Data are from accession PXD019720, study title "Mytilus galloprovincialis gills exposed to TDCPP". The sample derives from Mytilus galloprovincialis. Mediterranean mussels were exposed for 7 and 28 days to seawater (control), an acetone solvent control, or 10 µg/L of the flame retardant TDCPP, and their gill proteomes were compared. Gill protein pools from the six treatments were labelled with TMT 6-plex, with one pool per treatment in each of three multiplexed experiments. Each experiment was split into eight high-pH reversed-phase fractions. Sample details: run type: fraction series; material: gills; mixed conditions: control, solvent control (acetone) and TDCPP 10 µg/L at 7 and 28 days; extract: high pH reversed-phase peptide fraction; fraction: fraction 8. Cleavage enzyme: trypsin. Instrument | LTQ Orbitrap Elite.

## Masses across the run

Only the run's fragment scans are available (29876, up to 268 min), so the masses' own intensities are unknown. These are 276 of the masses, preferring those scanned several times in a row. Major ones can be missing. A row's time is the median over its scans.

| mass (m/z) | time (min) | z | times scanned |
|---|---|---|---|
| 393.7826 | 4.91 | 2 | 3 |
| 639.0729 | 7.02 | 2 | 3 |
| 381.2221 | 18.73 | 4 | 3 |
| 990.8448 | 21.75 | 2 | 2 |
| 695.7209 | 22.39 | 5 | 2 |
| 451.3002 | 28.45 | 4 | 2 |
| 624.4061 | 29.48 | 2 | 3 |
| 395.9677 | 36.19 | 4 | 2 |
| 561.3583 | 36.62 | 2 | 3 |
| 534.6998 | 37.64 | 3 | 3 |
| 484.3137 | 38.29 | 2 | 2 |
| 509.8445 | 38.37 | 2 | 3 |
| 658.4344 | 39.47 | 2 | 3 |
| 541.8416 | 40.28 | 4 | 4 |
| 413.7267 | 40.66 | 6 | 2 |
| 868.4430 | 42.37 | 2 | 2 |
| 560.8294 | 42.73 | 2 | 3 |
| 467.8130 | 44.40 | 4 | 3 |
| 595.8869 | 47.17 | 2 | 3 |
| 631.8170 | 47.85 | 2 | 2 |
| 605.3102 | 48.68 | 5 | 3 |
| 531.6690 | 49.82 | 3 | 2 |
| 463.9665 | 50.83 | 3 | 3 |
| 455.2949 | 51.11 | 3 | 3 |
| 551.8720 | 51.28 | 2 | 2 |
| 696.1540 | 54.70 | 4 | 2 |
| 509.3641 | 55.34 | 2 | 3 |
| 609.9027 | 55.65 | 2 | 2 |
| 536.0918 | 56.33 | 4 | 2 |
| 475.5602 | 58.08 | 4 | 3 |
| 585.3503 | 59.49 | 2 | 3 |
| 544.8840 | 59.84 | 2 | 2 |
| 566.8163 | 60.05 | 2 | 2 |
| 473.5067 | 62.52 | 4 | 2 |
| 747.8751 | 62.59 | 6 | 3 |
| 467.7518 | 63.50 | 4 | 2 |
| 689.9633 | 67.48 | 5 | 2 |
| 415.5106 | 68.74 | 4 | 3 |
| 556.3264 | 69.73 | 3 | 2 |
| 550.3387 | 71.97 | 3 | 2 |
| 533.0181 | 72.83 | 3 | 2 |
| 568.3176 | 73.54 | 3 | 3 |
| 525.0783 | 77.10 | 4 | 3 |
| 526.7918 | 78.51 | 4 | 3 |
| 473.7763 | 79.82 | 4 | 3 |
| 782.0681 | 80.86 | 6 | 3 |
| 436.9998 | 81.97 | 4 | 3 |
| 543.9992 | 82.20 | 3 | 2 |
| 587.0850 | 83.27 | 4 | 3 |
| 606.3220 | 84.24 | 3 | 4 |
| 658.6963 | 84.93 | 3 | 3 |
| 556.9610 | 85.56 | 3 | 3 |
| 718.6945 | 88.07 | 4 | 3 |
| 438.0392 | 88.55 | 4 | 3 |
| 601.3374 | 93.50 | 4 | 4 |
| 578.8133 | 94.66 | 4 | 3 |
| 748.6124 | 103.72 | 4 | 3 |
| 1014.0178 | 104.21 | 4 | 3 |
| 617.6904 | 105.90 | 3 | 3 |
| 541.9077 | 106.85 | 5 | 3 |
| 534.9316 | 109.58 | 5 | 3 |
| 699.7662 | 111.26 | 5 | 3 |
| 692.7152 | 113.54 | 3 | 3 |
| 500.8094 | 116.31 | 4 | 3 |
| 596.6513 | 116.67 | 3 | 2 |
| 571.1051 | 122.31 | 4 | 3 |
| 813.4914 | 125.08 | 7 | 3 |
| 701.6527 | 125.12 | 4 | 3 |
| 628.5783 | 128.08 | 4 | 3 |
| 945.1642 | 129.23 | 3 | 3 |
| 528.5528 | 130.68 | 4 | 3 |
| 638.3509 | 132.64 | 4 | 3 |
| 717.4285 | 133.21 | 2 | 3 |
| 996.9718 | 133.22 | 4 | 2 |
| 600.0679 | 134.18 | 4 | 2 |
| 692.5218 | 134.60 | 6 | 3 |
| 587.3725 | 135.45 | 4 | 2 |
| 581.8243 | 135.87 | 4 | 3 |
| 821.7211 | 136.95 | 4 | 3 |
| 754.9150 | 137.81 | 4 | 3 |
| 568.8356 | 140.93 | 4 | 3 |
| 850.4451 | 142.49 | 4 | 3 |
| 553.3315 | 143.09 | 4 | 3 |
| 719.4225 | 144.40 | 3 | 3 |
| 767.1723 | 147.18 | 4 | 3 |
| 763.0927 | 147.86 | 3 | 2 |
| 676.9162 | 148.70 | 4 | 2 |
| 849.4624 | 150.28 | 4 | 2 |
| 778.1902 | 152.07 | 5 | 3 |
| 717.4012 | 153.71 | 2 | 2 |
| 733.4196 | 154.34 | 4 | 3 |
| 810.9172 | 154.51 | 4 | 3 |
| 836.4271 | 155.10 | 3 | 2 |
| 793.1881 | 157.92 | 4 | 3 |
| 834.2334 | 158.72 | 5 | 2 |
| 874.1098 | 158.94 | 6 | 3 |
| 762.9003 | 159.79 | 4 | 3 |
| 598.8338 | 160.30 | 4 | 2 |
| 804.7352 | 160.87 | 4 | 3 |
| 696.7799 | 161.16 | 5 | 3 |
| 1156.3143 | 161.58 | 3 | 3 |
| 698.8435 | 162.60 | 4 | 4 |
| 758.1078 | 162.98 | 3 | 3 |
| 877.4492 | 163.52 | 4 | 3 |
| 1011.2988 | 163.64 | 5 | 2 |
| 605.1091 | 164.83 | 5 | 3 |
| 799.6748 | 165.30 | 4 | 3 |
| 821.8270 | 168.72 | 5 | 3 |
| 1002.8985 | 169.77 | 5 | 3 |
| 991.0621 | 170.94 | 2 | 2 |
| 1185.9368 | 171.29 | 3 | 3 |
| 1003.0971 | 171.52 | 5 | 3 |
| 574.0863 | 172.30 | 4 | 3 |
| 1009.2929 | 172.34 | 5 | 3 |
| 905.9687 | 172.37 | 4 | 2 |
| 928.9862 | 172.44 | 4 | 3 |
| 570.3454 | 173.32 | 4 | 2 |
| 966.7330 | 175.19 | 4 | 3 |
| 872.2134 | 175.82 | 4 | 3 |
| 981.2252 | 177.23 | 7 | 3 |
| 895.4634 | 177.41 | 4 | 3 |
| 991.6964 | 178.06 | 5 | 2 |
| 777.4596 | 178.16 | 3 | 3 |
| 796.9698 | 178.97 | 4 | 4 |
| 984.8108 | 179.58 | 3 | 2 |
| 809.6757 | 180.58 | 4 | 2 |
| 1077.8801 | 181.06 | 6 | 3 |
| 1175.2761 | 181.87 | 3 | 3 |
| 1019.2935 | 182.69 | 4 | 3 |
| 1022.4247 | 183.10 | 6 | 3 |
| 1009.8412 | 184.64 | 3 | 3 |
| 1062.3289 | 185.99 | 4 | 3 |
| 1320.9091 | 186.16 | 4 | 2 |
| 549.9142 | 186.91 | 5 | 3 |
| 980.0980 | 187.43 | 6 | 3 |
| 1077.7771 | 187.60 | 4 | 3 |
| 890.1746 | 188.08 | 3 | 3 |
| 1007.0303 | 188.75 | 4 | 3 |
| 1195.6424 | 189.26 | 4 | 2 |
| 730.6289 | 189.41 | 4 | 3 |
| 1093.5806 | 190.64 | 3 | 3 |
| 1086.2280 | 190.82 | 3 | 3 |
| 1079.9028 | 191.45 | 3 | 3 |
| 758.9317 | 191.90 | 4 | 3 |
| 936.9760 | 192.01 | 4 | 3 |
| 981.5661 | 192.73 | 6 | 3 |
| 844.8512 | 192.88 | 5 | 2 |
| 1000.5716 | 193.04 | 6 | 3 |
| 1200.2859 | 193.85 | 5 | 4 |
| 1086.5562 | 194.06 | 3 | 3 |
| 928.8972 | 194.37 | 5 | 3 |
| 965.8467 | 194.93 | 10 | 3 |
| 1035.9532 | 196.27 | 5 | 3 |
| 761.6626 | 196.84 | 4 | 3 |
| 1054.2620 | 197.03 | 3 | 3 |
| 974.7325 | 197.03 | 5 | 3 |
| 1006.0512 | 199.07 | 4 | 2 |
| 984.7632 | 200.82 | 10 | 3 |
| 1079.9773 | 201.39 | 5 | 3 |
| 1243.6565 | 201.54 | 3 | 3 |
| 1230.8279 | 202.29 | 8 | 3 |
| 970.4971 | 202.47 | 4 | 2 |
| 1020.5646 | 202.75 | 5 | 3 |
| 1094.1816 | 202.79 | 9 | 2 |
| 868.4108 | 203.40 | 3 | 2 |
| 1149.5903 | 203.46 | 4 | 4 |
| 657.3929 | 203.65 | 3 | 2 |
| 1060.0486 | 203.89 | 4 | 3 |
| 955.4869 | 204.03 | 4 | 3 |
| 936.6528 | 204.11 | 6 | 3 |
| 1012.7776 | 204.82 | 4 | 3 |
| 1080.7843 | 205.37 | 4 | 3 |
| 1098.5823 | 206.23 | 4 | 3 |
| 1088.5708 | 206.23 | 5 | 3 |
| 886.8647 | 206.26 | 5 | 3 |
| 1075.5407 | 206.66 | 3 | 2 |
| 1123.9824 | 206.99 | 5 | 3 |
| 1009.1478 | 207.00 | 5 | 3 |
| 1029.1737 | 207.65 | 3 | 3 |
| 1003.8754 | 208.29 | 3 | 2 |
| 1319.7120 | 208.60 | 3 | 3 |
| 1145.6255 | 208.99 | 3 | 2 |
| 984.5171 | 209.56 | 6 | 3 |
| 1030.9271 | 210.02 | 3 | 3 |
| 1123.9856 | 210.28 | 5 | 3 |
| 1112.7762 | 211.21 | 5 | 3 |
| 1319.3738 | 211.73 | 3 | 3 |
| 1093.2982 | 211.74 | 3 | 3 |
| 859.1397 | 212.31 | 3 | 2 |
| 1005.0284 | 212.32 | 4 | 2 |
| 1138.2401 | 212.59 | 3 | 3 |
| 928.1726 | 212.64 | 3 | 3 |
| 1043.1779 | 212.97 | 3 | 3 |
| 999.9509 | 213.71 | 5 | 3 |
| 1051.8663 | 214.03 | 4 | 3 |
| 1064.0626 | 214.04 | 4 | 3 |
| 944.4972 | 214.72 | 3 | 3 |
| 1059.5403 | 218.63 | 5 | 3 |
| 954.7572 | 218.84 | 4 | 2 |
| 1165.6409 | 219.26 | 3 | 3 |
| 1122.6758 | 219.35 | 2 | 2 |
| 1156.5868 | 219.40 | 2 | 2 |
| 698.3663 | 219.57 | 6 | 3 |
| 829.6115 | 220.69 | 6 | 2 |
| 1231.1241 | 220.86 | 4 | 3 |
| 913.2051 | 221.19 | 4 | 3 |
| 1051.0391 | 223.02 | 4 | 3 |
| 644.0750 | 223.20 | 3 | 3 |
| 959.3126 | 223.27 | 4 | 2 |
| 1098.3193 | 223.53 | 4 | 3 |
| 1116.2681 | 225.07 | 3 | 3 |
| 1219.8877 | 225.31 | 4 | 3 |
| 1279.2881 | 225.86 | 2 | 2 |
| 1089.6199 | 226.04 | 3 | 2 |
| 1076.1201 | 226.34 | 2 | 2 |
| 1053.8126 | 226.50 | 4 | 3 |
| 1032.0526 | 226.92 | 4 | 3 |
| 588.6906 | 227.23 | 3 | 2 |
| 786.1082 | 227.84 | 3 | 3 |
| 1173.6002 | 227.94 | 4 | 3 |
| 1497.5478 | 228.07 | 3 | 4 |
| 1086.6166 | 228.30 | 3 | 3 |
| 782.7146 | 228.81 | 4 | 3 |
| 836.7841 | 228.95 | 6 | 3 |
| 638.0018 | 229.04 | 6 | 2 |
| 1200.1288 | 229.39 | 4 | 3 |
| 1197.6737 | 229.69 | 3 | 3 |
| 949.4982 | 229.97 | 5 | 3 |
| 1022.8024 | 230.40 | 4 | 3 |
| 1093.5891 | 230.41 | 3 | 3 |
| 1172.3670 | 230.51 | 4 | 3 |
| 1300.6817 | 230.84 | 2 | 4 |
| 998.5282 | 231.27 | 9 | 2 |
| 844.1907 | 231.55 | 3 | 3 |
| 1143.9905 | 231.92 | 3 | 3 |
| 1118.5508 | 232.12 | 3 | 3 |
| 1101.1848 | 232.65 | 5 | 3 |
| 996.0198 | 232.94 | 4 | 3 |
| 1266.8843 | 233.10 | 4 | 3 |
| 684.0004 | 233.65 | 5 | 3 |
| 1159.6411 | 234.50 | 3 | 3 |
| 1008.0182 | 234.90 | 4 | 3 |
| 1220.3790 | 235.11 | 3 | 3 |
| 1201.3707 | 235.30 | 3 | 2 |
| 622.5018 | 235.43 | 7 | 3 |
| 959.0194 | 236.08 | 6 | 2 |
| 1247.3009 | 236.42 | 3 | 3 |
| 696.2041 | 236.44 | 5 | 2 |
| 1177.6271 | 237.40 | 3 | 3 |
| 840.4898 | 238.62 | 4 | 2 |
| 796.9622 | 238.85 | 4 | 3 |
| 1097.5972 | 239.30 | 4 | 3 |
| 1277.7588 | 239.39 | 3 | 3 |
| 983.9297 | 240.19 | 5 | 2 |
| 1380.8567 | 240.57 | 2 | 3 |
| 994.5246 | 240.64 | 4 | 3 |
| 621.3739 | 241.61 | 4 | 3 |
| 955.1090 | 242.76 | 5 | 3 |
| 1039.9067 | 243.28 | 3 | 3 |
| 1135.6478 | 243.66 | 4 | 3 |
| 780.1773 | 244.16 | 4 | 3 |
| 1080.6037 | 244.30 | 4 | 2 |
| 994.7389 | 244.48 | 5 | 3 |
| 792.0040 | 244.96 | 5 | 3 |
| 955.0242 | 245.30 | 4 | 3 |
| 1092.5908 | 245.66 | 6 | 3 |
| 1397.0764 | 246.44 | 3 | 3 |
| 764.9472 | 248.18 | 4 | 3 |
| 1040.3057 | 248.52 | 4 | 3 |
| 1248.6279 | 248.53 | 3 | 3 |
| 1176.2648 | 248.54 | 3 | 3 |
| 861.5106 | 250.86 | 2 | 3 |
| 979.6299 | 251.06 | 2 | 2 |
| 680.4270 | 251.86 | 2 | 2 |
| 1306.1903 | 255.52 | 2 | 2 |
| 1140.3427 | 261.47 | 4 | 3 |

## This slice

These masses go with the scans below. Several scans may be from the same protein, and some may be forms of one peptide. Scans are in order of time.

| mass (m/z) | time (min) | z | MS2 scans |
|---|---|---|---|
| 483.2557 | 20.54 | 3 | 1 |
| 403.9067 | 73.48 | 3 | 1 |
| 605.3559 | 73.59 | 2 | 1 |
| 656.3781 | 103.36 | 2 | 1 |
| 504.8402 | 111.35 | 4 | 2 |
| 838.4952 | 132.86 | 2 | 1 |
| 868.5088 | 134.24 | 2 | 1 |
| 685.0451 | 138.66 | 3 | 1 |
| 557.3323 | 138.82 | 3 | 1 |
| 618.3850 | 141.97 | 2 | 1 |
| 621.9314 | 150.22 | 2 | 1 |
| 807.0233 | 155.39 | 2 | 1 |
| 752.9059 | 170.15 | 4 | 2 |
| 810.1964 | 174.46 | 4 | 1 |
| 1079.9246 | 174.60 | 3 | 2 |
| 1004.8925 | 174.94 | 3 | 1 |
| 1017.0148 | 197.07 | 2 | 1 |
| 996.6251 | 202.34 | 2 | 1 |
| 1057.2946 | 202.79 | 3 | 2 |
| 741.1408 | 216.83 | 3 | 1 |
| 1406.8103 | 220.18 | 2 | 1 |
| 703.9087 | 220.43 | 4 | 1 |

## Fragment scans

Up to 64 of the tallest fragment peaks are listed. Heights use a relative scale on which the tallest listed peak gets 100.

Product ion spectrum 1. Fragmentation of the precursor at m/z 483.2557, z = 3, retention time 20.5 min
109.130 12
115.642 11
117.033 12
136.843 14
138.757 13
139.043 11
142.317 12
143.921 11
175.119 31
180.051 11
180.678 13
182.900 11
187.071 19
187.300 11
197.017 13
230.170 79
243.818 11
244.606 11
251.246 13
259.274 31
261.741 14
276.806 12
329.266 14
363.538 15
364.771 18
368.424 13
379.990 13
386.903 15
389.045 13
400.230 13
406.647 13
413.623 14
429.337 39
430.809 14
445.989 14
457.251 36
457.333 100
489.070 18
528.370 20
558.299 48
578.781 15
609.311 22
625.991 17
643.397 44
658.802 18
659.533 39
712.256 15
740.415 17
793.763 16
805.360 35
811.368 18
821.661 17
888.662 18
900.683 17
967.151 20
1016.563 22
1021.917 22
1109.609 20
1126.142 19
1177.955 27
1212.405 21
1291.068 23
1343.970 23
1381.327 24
Leading candidate: K[+229.1629]VADSC[+57.0215]TGPQR
Confidence: fairly confident, 95%
What each peak is:
175.119,y1
230.170,cleaved tag
400.230,y3
429.337,a2
457.251,y4
457.333,b2
528.370,b3
558.299,y5
643.397,b4
805.360,y7

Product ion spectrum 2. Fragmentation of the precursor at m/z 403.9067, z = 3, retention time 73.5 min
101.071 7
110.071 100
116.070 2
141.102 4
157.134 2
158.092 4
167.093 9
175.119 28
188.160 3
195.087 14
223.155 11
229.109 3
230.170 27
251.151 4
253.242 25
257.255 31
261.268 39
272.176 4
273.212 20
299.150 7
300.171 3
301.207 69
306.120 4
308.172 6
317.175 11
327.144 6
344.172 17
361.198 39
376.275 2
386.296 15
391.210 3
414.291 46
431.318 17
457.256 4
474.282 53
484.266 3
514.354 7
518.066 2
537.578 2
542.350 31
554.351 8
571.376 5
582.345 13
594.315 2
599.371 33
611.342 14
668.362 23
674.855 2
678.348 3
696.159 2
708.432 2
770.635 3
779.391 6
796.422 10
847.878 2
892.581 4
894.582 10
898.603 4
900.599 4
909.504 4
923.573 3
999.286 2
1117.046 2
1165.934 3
Leading candidate: [+229.1629]-ALQGHIWR
Confidence: confident, 99%
What each peak is:
101.071,imm. Q
110.071,imm. H
158.092,y1-NH3
167.093,internal GH-CO
175.119,y1
195.087,internal GH
223.155,internal HI-CO
230.170,cleaved tag
251.151,internal HI
272.176,internal IW-CO
273.212,a1
300.171,internal IW
301.207,b1
308.172,internal GHI
344.172,y2-NH3
361.198,y2
386.296,a2
414.291,b2
457.256,y3-NH3
474.282,y3
514.354,a3
542.350,b3
571.376,a4
582.345,b4-NH3
594.315,y4-NH3
599.371,b4
611.342,y4
668.362,y5
779.391,y6-NH3
796.422,y6
909.504,y7

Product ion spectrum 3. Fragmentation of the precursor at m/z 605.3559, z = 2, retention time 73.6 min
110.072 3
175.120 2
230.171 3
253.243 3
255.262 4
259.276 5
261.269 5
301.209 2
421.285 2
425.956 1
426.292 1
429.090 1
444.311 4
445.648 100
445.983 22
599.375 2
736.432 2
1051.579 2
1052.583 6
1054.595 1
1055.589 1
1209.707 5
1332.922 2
Same neutral mass as scan 2, in a different charge state and at about the same time. Shared peaks include scan 2's b1, b4 and y1.
Leading candidate: [+229.1629]-ALQGHIWR
Confidence: fairly confident, 90%
What each peak is:
110.072,imm. H
175.120,y1
230.171,cleaved tag
301.209,b1
599.375,b4
736.432,b5
1209.707,precursor

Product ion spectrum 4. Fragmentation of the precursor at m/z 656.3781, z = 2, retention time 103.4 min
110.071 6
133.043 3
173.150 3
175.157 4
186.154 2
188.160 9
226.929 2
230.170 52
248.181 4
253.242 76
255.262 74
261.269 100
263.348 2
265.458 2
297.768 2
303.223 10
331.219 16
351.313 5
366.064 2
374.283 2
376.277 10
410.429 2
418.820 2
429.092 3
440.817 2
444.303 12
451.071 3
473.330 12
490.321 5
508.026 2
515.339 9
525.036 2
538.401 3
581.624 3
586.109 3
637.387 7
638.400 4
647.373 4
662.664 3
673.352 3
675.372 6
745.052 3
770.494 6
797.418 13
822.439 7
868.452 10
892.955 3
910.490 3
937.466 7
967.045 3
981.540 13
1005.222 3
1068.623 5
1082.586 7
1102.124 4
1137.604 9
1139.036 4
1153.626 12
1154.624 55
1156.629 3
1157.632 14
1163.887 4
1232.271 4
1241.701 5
Leading candidate: [+229.1629]-TLAC[+57.0215]FNK[+229.1629]
Confidence: confident, 99%
What each peak is:
133.043,imm. C(cam)
230.170,cleaved tag
303.223,a1
331.219,b1
376.277,y1
444.303,b2
490.321,y2
515.339,b3
637.387,y3
647.373,precursor-H2O^2
675.372,b4
797.418,y4
822.439,b5
868.452,y5
981.540,y6

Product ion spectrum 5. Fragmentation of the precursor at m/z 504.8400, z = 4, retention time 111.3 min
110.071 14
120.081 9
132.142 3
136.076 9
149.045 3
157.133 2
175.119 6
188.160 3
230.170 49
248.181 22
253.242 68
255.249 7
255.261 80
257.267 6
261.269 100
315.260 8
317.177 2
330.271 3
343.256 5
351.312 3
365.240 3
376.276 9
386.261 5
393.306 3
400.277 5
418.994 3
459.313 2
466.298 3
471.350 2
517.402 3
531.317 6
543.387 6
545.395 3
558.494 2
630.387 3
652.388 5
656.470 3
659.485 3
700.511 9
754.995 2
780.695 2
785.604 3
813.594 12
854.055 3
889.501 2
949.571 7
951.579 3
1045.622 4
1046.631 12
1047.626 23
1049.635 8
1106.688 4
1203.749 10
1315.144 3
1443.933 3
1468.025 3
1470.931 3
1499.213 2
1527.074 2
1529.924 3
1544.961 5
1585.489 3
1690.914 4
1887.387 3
Leading candidate: [+229.1629]-IK[+229.1629]IPPK[+229.1629]FEK[+229.1629]
Confidence: fairly confident, 85%
Competing matches: anything else [doubtful, 15%]
What each peak is:
120.081,imm. F
230.170,cleaved tag
315.260,a1
343.256,b1
376.276,y1
652.388,y3
700.511,b2
785.604,a3
813.594,b3
1106.688,y5
1203.749,y6

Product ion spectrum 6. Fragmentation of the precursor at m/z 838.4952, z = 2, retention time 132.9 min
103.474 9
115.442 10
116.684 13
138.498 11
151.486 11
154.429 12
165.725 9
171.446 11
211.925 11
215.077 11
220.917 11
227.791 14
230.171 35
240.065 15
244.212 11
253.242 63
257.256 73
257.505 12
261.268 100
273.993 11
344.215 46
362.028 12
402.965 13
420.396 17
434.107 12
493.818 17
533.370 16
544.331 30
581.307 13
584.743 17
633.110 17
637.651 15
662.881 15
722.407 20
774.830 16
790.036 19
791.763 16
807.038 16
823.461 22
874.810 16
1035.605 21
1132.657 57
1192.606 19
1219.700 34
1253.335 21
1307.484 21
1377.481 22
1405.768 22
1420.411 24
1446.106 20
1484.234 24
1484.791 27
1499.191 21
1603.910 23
Leading candidate: [+229.1629]-NLSPVLTNMTK[+229.1629]
Confidence: confident, 99%
What each peak is:
230.171,cleaved tag
344.215,b1
544.331,b3
722.407,y4
823.461,y5
1035.605,y7
1132.657,y8
1219.700,y9

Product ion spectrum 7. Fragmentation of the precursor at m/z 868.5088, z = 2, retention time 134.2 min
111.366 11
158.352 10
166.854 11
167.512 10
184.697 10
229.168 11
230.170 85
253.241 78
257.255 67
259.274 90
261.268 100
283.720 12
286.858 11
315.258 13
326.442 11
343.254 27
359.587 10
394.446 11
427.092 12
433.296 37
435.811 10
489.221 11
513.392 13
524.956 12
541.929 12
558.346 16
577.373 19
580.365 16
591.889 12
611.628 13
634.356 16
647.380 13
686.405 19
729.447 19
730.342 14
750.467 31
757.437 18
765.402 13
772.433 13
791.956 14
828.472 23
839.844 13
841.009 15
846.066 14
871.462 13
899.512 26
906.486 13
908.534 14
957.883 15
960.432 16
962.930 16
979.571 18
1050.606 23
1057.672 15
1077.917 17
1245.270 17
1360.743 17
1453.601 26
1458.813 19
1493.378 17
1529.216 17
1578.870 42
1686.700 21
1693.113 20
Leading candidate: [+229.1629]-LSQQAAASGLFGK[+229.1629]
Confidence: confident, 99%
What each peak is:
230.170,cleaved tag
315.258,a1
343.254,b1
433.296,y2
558.346,b3
580.365,y3
686.405,b4
729.447,a5
750.467,y5
757.437,b5
828.472,b6
899.512,b7
908.534,y7
979.571,y8
1050.606,y9
1360.743,b12

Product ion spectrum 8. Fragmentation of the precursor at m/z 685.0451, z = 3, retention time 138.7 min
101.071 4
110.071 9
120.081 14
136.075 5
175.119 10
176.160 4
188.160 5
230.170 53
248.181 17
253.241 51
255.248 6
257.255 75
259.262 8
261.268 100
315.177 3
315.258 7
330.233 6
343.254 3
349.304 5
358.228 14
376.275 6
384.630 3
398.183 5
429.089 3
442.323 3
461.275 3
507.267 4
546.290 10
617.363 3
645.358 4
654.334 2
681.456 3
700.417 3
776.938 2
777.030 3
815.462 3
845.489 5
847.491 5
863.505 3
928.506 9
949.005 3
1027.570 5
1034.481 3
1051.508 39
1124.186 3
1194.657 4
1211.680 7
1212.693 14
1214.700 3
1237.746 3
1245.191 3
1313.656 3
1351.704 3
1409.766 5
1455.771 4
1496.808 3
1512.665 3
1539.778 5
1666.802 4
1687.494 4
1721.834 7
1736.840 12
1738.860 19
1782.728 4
Leading candidate: [+229.1629]-QMGVK[+229.1629]PWNFGQFR
Confidence: confident, 99%
What each peak is:
101.071,imm. Q
120.081,imm. F
175.119,y1
230.170,cleaved tag
330.233,a1
358.228,b1
461.275,a2
507.267,y4
546.290,b3
617.363,a4
645.358,b4
654.334,y5
1034.481,y8-NH3
1051.508,y8

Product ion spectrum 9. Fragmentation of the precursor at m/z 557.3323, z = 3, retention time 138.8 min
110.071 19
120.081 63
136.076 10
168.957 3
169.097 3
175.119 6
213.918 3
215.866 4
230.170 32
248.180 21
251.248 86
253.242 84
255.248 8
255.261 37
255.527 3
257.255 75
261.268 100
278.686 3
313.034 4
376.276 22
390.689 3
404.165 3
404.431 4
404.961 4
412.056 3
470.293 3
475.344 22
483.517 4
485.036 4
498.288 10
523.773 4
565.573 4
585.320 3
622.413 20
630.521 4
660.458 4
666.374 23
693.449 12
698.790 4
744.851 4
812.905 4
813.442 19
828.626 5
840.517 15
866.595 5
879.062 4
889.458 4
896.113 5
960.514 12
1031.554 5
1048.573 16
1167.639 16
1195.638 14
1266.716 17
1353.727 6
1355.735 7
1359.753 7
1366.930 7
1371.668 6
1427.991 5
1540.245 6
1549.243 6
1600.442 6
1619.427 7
Leading candidate: [+229.1629]-ERPAFFAFVK[+229.1629]
Confidence: fairly confident, 90%
Competing matches: [+229.1629]-REPAFFAFVK[+229.1629] [doubtful, 5%]
What each peak is, taking the likeliest candidate:
120.081,imm. F
230.170,cleaved tag
376.276,y1
475.344,y2
498.288,b2-NH3
622.413,y3
666.374,b4-NH3
693.449,y4
813.442,b5-NH3
840.517,y5
960.514,b6-NH3
1031.554,b7-NH3
1048.573,b7
1195.638,b8

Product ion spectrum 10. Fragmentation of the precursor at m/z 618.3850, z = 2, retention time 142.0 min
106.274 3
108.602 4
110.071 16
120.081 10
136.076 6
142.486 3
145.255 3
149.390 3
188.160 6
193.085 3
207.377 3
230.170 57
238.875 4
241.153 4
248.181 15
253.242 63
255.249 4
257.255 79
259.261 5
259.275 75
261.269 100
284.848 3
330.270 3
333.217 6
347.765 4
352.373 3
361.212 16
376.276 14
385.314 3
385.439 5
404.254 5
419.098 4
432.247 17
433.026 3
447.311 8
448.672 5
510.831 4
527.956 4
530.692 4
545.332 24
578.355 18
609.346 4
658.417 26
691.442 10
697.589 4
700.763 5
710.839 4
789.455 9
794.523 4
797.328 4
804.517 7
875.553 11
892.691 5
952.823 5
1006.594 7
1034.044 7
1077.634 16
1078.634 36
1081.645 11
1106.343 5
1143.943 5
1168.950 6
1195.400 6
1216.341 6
Leading candidate: [+229.1629]-MALLMAK[+229.1629]
Confidence: confident, 99%
What each peak is:
230.170,cleaved tag
333.217,a1
361.212,b1
376.276,y1
404.254,a2
432.247,b2
447.311,y2
545.332,b3
578.355,y3
658.417,b4
691.442,y4
789.455,b5
804.517,y5
875.553,y6

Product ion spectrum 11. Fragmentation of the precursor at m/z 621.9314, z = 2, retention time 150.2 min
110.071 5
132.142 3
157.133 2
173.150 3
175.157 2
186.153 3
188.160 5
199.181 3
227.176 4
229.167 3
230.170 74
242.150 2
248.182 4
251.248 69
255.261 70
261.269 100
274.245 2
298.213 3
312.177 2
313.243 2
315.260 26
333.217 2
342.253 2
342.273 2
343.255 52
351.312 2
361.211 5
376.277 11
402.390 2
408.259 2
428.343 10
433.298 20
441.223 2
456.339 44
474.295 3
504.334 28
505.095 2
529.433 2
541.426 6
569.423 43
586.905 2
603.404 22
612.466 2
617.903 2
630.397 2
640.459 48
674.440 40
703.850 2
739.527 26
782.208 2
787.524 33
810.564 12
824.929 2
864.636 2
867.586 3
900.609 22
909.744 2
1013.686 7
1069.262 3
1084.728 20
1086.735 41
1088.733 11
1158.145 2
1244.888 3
Leading candidate: [+229.1629]-LLLAVAGK[+229.1629]
Confidence: confident, 99%
What each peak is:
199.181,internal LL-CO
227.176,internal LL
230.170,cleaved tag
242.150,internal AVA
298.213,internal LLA
315.260,a1
343.255,b1
376.277,y1
428.343,a2
433.298,y2
456.339,b2
504.334,y3
541.426,a3
569.423,b3
603.404,y4
612.466,a4
640.459,b4
674.440,y5
739.527,b5
787.524,y6
810.564,b6
867.586,b7
900.609,y7

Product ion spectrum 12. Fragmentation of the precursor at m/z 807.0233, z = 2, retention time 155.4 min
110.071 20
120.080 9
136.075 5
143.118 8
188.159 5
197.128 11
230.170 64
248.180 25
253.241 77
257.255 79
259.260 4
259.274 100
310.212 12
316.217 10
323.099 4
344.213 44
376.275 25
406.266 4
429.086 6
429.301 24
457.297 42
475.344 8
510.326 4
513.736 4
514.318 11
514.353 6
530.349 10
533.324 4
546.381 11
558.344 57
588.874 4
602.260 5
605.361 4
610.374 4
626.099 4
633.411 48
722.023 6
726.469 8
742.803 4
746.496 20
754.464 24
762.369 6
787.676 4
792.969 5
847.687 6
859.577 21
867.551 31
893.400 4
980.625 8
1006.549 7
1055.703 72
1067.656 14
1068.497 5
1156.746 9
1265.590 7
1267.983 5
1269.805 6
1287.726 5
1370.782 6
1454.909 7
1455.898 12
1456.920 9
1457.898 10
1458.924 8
Leading candidate: [+229.1629]-NLTPVLISAVK[+229.1629]
Confidence: confident, 99%
What each peak is:
197.128,internal PV
230.170,cleaved tag
310.212,internal PVL
316.217,a1
344.213,b1
376.275,y1
429.301,a2
457.297,b2
475.344,y2
510.326,internal PVLIS
530.349,a3
546.381,y3
558.344,b3
633.411,y4
726.469,a5
746.496,y5
754.464,b5
859.577,y6
867.551,b6
980.625,b7
1055.703,y8
1067.656,b8
1156.746,y9

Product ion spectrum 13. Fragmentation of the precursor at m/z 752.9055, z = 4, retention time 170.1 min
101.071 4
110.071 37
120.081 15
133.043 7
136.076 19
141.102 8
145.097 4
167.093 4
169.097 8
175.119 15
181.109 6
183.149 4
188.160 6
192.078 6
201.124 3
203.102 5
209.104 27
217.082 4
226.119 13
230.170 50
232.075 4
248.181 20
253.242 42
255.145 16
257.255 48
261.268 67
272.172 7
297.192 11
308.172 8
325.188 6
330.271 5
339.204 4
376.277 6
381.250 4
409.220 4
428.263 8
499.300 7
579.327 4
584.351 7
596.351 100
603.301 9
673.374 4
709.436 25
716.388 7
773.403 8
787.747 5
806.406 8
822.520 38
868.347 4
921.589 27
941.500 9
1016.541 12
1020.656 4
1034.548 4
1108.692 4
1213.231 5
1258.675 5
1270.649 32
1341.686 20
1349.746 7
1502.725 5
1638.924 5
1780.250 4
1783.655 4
Leading candidate: AHVTGHLGPASLEAC[+57.0215]LTDASVVLIPAGVPR
Confidence: confident, 99%
What each peak is:
110.071,imm. H
133.043,imm. C(cam)
141.102,internal PA-CO
169.097,internal PA
175.119,y1
181.109,a2
201.124,internal VT
209.104,b2
217.082,internal TD
226.119,internal GPA
232.075,internal AC[+57.0215]
255.145,y2-NH3
272.172,y2
308.172,b3
325.188,internal PAGV
339.204,internal LGPA
409.220,b4
428.263,y4
499.300,y5
579.327,y6-NH3
596.351,y6
603.301,b6
709.436,y7
716.388,b7
773.403,b8
822.520,y8
921.589,y9
941.500,b10
1020.656,y10
1270.649,b13
1341.686,b14

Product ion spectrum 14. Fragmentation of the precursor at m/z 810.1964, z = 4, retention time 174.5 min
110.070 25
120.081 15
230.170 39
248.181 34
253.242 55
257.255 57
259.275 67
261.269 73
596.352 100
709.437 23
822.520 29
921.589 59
Relative to scan 13, this peptide measures about 229.16 Da heavier. Shared peaks include that scan's y6, y7, y8 and y9.
Leading candidate: [+229.1629]-AHVTGHLGPASLEAC[+57.0215]LTDASVVLIPAGVPR
Confidence: tentative, 60%
Competing matches: anything else [tentative, 40%]
What each peak is:
110.070,imm. H
230.170,cleaved tag
596.352,y6
709.437,y7
822.520,y8
921.589,y9

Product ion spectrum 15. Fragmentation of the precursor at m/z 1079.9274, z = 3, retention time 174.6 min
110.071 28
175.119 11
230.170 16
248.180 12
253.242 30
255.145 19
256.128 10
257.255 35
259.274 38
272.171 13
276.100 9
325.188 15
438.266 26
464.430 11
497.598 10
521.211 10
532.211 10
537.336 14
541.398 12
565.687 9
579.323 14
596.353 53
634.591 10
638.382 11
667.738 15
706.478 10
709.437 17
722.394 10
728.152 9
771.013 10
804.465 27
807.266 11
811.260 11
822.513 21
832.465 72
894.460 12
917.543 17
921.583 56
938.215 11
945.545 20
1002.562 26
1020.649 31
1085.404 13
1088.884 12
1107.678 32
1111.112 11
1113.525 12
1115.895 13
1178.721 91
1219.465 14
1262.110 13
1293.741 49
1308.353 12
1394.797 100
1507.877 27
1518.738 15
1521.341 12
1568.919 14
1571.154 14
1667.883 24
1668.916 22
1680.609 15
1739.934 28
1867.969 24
Relative to scan 13, this peptide measures about 229.17 Da heavier. Recurring here: scan 13's y1, y2, y6, y7, y8, y9 and y10. Shifted by that mass: that scan's b2 to 438.266, b3 to 537.336, b4 to 638.382, b6 to 832.465, b7 to 945.545.
Leading candidate: [+229.1629]-AHVTGHLGPASLEAC[+57.0215]LTDASVVLIPAGVPR
Confidence: confident, 99%
What each peak is:
110.071,imm. H
175.119,y1
230.170,cleaved tag
255.145,y2-NH3
256.128,internal PAS
272.171,y2
325.188,internal PAGV
438.266,b2
537.336,b3
579.323,y6-NH3
596.353,y6
638.382,b4
709.437,y7
804.465,a6
822.513,y8
832.465,b6
917.543,a7
921.583,y9
945.545,b7
1002.562,b8
1020.649,y10
1107.678,y11
1178.721,y12
1293.741,y13
1394.797,y14
1507.877,y15
1667.883,y16
1867.969,y18

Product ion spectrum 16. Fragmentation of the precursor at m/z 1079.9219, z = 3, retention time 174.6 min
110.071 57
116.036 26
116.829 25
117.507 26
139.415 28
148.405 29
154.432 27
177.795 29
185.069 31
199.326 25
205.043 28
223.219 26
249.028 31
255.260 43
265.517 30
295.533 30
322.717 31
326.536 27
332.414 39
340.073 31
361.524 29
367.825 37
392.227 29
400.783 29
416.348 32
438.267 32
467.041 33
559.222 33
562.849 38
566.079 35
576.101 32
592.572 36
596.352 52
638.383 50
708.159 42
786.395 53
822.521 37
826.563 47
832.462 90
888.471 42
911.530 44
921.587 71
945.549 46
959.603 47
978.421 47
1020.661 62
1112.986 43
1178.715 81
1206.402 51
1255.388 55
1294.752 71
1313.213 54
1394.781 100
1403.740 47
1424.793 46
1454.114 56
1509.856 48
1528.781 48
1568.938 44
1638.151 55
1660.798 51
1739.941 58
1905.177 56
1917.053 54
The same precursor as scan 15 and at about the same time. Shared peaks include scan 15's b4, b6, b7, y6, y8, y9, y10 and y12.
Leading candidate: [+229.1629]-AHVTGHLGPASLEAC[+57.0215]LTDASVVLIPAGVPR
Confidence: fairly confident, 90%
What each peak is:
110.071,imm. H
438.267,b2
596.352,y6
638.383,b4
822.521,y8
832.462,b6
921.587,y9
945.549,b7
1020.661,y10
1178.715,y12

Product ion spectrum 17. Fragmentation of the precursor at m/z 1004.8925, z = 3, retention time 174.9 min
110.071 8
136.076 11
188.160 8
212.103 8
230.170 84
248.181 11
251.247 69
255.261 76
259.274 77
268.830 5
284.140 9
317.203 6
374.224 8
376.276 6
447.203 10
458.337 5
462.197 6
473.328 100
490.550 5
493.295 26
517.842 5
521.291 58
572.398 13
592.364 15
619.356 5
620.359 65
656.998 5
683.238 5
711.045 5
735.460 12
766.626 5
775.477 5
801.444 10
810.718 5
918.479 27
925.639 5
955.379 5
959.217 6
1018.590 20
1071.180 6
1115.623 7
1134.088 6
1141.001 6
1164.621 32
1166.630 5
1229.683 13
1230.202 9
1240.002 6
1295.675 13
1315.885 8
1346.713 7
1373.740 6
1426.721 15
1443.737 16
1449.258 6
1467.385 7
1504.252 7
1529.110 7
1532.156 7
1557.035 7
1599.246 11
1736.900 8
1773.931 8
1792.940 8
Leading candidate: [+229.1629]-SGFVPSNYITMK[+229.1629]PNPWYVPK[+229.1629]
Confidence: confident, 99%
What each peak is:
136.076,imm. Y
230.170,cleaved tag
317.203,b1
374.224,b2
376.276,y1
447.203,internal PWY
462.197,internal PSNY
473.328,y2
493.295,a3
521.291,b3
572.398,y3
592.364,a4
620.359,b4
735.460,y4
918.479,b7
1018.590,y6
1115.623,y7-NH3
1229.683,y8
1295.675,b10
1426.721,b11

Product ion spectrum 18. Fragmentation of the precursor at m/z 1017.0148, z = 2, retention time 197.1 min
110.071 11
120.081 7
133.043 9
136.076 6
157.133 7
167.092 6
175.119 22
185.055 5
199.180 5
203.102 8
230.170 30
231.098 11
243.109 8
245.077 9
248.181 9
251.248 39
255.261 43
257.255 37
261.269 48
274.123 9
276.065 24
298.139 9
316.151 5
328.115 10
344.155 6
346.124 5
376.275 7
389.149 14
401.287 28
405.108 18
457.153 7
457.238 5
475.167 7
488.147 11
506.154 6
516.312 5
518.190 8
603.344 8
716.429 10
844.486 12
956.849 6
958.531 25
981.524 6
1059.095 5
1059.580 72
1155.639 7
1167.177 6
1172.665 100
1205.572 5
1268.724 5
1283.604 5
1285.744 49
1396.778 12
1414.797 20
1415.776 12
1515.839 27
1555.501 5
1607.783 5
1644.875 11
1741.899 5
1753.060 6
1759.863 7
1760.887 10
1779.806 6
Leading candidate: LC[+57.0215]DETEILTNQLSDLIR
Confidence: confident, 99%
What each peak is:
133.043,imm. C(cam)
175.119,y1
203.102,internal ET-CO
231.098,internal ET
243.109,internal NQ
245.077,internal DE
274.123,b2
276.065,internal C[+57.0215]D
298.139,internal LSD-H2O
316.151,internal LSD
328.115,internal DET-H2O
344.155,internal TNQ
346.124,internal DET
389.149,b3
401.287,y3
405.108,internal C[+57.0215]DE
457.238,internal LTNQ
475.167,internal DETE
506.154,internal C[+57.0215]DET
516.312,y4
518.190,b4
603.344,y5
716.429,y6
844.486,y7
958.531,y8
1059.580,y9
1155.639,y10-NH3
1172.665,y10
1268.724,y11-NH3
1285.744,y11
1396.778,y12-H2O
1414.797,y12
1515.839,y13
1644.875,y14
1741.899,y15-H2O

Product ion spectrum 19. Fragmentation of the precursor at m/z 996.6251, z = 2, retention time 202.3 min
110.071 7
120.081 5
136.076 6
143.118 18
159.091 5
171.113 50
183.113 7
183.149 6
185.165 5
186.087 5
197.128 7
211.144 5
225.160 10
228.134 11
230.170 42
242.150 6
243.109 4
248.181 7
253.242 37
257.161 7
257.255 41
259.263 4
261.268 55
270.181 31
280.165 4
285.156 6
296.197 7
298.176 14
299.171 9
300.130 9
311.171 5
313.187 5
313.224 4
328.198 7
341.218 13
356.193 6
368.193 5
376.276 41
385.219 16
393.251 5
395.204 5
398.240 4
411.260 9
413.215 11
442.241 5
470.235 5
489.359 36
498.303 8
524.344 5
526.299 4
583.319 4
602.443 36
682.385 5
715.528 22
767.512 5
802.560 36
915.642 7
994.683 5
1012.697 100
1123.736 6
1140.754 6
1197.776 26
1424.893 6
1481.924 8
Leading candidate: VAVLGAGGGIGQPLSLLLK[+229.1629]
Confidence: confident, 99%
What each peak is:
143.118,a2
171.113,b2
183.149,internal PL-CO
186.087,internal GQ
211.144,internal PL
228.134,internal GGI
230.170,cleaved tag
242.150,internal LGA
243.109,internal GAGG
270.181,b3
280.165,internal PLS-H2O
285.156,internal GGGI
298.176,internal PLS
299.171,internal IGQ
341.218,internal AVLG
356.193,internal GIGQ
376.276,y1
411.260,internal PLSL
489.359,y2
524.344,internal PLSLL
602.443,y3
682.385,b9
715.528,y4
802.560,y5
915.642,y6
994.683,y7-H2O
1012.697,y7
1123.736,y8-NH3
1140.754,y8
1197.776,y9
1424.893,y12
1481.924,y13

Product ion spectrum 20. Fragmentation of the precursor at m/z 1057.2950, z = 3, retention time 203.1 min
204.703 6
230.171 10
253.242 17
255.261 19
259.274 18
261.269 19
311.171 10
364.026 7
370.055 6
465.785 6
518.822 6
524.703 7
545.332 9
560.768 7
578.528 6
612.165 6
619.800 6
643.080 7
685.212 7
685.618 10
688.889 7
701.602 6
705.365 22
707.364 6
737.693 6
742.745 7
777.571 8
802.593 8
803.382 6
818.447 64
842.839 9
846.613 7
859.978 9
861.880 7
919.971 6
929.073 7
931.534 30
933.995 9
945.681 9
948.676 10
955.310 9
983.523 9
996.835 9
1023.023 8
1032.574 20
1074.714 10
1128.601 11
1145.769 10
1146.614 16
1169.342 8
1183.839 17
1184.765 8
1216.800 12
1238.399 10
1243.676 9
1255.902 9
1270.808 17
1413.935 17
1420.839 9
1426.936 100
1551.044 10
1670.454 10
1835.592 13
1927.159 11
Leading candidate: [+229.1629]-AMIC[+57.0215]IITNPVNSTVPIAAEVLK[+229.1629]K[+229.1629]
Confidence: confident, 99%
What each peak is:
230.171,cleaved tag
311.171,internal NPV
545.332,b3
705.365,b4
818.447,b5
846.613,y3
931.534,b6
945.681,y4
1032.574,b7
1074.714,y5
1128.601,b8-H2O
1145.769,y6
1146.614,b8
1216.800,y7
1243.676,b9
1426.936,y9

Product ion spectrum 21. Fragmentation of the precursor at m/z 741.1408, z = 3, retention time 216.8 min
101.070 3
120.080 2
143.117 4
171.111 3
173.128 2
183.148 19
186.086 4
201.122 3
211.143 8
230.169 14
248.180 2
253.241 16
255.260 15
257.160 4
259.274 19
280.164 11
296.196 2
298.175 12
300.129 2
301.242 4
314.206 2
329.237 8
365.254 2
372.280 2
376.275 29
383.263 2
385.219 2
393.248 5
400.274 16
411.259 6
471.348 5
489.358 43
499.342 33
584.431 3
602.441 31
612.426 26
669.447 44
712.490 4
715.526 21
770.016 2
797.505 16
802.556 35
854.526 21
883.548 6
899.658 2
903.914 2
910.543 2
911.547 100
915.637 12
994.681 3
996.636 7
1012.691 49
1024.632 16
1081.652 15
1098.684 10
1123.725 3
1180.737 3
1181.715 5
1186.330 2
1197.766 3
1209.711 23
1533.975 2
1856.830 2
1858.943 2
Against scan 19, the neutral mass is about 229.16 Da heavier. Recurring here: scan 19's y1, y2, y3, y4, y5, y6, y7 and y9. Shifted by that mass: scan 19's b2 to 400.274, b3 to 499.342, b9 to 911.547.
Leading candidate: [+229.1629]-VAVLGAGGGIGQPLSLLLK[+229.1629]
Confidence: confident, 99%
What each peak is:
101.070,imm. Q
143.117,internal AV-CO
171.111,internal AV
173.128,internal LS-CO
183.148,internal PL-CO
186.086,internal GQ
201.122,internal LS
211.143,internal PL
230.169,cleaved tag
280.164,internal PLS-H2O
296.196,internal LSL-H2O
298.175,internal PLS
301.242,a1
314.206,internal LSL
329.237,b1
372.280,a2
376.275,y1
400.274,b2
411.259,internal PLSL
471.348,a3
489.358,y2
499.342,b3
584.431,y3-H2O
602.441,y3
612.426,b4
669.447,b5
715.526,y4
797.505,b7
802.556,y5
854.526,b8
883.548,a9
911.547,b9
915.637,y6
994.681,y7-H2O
996.636,a10
1012.691,y7
1024.632,b10
1081.652,b11
1123.725,y8-NH3
1180.737,y9-NH3
1181.715,a12
1197.766,y9
1209.711,b12

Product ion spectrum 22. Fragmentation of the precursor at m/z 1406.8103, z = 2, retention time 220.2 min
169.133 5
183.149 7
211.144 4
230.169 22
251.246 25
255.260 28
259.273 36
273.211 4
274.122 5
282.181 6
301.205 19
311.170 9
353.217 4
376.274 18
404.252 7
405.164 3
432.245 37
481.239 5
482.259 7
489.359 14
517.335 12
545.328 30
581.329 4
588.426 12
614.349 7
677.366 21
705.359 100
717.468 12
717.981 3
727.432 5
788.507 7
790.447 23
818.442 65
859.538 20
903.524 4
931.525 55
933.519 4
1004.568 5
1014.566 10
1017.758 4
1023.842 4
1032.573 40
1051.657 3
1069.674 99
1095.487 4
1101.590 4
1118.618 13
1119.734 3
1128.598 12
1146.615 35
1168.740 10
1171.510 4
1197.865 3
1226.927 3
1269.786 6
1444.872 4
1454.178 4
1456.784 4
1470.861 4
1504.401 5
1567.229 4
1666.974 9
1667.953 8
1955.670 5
Relative to scan 20, this peptide measures about 357.26 Da lighter. Shared peaks include scan 20's b3, b4, b5, b6, b7 and b8. Moved by the same mass: that scan's y3 to 489.359 (y2 here), y4 to 588.426 (y3 here), y5 to 717.468 (y4 here), y6 to 788.507 (y5 here), y7 to 859.538 (y6 here).
Leading candidate: [+229.1629]-AMIC[+57.0215]IITNPVNSTVPIAAEVLK[+229.1629]
Confidence: confident, 99%
What each peak is:
183.149,internal PI-CO
211.144,internal PI
230.169,cleaved tag
273.211,a1
274.122,internal IC[+57.0215]
282.181,internal PIA
301.205,b1
311.170,internal NPV
353.217,internal PIAA
376.274,y1
404.252,a2
432.245,b2
482.259,internal PIAAE
489.359,y2
517.335,a3
545.328,b3
581.329,internal PIAAEV
588.426,y3
677.366,a4
705.359,b4
717.468,y4
788.507,y5
790.447,a5
818.442,b5
859.538,y6
903.524,a6
931.525,b6
1014.566,b7-H2O
1032.573,b7
1051.657,y8-H2O
1069.674,y8
1118.618,a8
1128.598,b8-H2O
1146.615,b8
1168.740,y9
1269.786,y10
1456.784,b11
1470.861,y12
1666.974,y14

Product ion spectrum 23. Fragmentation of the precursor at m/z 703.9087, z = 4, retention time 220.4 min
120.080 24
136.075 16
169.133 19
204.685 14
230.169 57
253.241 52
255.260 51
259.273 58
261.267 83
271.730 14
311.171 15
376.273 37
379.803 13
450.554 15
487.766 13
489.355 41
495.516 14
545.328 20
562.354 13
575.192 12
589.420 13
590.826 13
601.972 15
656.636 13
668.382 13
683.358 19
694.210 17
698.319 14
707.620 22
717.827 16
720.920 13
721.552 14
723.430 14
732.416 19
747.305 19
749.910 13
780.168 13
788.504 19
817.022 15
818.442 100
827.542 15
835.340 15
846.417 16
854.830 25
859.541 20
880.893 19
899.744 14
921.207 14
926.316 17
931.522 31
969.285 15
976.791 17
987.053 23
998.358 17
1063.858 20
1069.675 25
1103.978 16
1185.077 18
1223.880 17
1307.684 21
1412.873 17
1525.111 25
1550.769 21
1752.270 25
The same neutral mass as scan 22, at another charge and at about the same time. Shared peaks include scan 22's b3, b5, b6, y1, y2, y5, y6 and y8.
Leading candidate: [+229.1629]-AMIC[+57.0215]IITNPVNSTVPIAAEVLK[+229.1629]
Confidence: fairly confident, 90%
What each peak is:
230.169,cleaved tag
311.171,internal NPV
376.273,y1
489.355,y2
545.328,b3
788.504,y5
818.442,b5
859.541,y6
931.522,b6
1069.675,y8

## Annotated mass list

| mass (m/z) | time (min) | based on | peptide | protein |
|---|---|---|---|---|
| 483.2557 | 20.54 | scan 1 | K[+229.1629]VADSC[+57.0215]TGPQR | Vinculin (A0A8B6BJ49) |
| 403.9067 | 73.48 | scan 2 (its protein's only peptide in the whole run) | [+229.1629]-ALQGHIWR | Enolase-phosphatase E1 (A0A8B6D901) (rests on one peptide) |
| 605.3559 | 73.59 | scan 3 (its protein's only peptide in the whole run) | [+229.1629]-ALQGHIWR | Enolase-phosphatase E1 (A0A8B6D901) (rests on one peptide) |
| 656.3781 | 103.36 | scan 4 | [+229.1629]-TLAC[+57.0215]FNK[+229.1629] | Prostaglandin-H2 D-isomerase / glutathione transferase (A0A8B6CQI6) |
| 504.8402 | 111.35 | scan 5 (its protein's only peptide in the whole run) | [+229.1629]-IK[+229.1629]IPPK[+229.1629]FEK[+229.1629] | CSD domain-containing protein (A0A8B6EPF3) (rests on one peptide) |
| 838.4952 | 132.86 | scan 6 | [+229.1629]-NLSPVLTNMTK[+229.1629] | Vinculin (A0A8B6BJ49) |
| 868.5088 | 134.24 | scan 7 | [+229.1629]-LSQQAAASGLFGK[+229.1629] | protein-glutamine gamma-glutamyltransferase (A0A8B6FD26) |
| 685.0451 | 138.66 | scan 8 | [+229.1629]-QMGVK[+229.1629]PWNFGQFR | protein-glutamine gamma-glutamyltransferase (A0A8B6FD26) |
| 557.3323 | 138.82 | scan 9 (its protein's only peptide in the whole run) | [+229.1629]-ERPAFFAFVK[+229.1629] | MgC1q19 (rests on one peptide) |
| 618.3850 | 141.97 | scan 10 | [+229.1629]-MALLMAK[+229.1629] | Vinculin (A0A8B6BJ49) |
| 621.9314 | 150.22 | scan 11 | [+229.1629]-LLLAVAGK[+229.1629] | Prostaglandin-H2 D-isomerase / glutathione transferase (A0A8B6CQI6) |
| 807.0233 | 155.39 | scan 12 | [+229.1629]-NLTPVLISAVK[+229.1629] | Vinculin (A0A8B6BJ49) |
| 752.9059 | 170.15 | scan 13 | AHVTGHLGPASLEAC[+57.0215]LTDASVVLIPAGVPR | Malate dehydrogenase (A0A8B6C2Y2) |
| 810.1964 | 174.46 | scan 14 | [+229.1629]-AHVTGHLGPASLEAC[+57.0215]LTDASVVLIPAGVPR (uncertain) | Malate dehydrogenase (A0A8B6C2Y2), if the peptide is right |
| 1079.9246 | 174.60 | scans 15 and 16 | [+229.1629]-AHVTGHLGPASLEAC[+57.0215]LTDASVVLIPAGVPR | Malate dehydrogenase (A0A8B6C2Y2) |
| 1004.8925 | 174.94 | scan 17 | [+229.1629]-SGFVPSNYITMK[+229.1629]PNPWYVPK[+229.1629] | Growth factor receptor-binding protein 2 (A0A8B6FJI3) |
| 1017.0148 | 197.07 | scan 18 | LC[+57.0215]DETEILTNQLSDLIR | Vinculin (A0A8B6BJ49) |
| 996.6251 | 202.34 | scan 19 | VAVLGAGGGIGQPLSLLLK[+229.1629] | Malate dehydrogenase (A0A8B6C2Y2) |
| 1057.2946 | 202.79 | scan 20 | [+229.1629]-AMIC[+57.0215]IITNPVNSTVPIAAEVLK[+229.1629]K[+229.1629] | Malate dehydrogenase (A0A8B6C2Y2) |
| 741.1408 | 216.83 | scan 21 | [+229.1629]-VAVLGAGGGIGQPLSLLLK[+229.1629] | Malate dehydrogenase (A0A8B6C2Y2) |
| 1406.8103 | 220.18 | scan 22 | [+229.1629]-AMIC[+57.0215]IITNPVNSTVPIAAEVLK[+229.1629] | Malate dehydrogenase (A0A8B6C2Y2) |
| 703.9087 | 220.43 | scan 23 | [+229.1629]-AMIC[+57.0215]IITNPVNSTVPIAAEVLK[+229.1629] | Malate dehydrogenase (A0A8B6C2Y2) |

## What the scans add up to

- Scans 1, 6, 10, 12 and 18: 5 peptides of Vinculin (MGAL_10B058989, A0A8B6BJ49). These scans cover residues 162-172, 199-209, 420-430, 436-452 and 818-824 of its 972 residues.
- Scans 4 and 11: 2 peptides of Prostaglandin-H2 D-isomerase / glutathione transferase (MGAL_10B007051, A0A8B6CQI6). These scans cover residues 20-27 and 128-134 of its 204 residues.
- Scans 7 and 8: 2 peptides of protein-glutamine gamma-glutamyltransferase (MGAL_10B067886, A0A8B6FD26). These scans cover residues 305-317 and 795-807 of its 1000 residues.
- Scans 13, 15, 16, 19, 20, 21, 22 and 23: 4 peptides of Malate dehydrogenase (MGAL_10B042068, A0A8B6C2Y2). These scans cover residues 31-49, 79-108 and 139-161 of its 341 residues. Scan 14 may belong here too.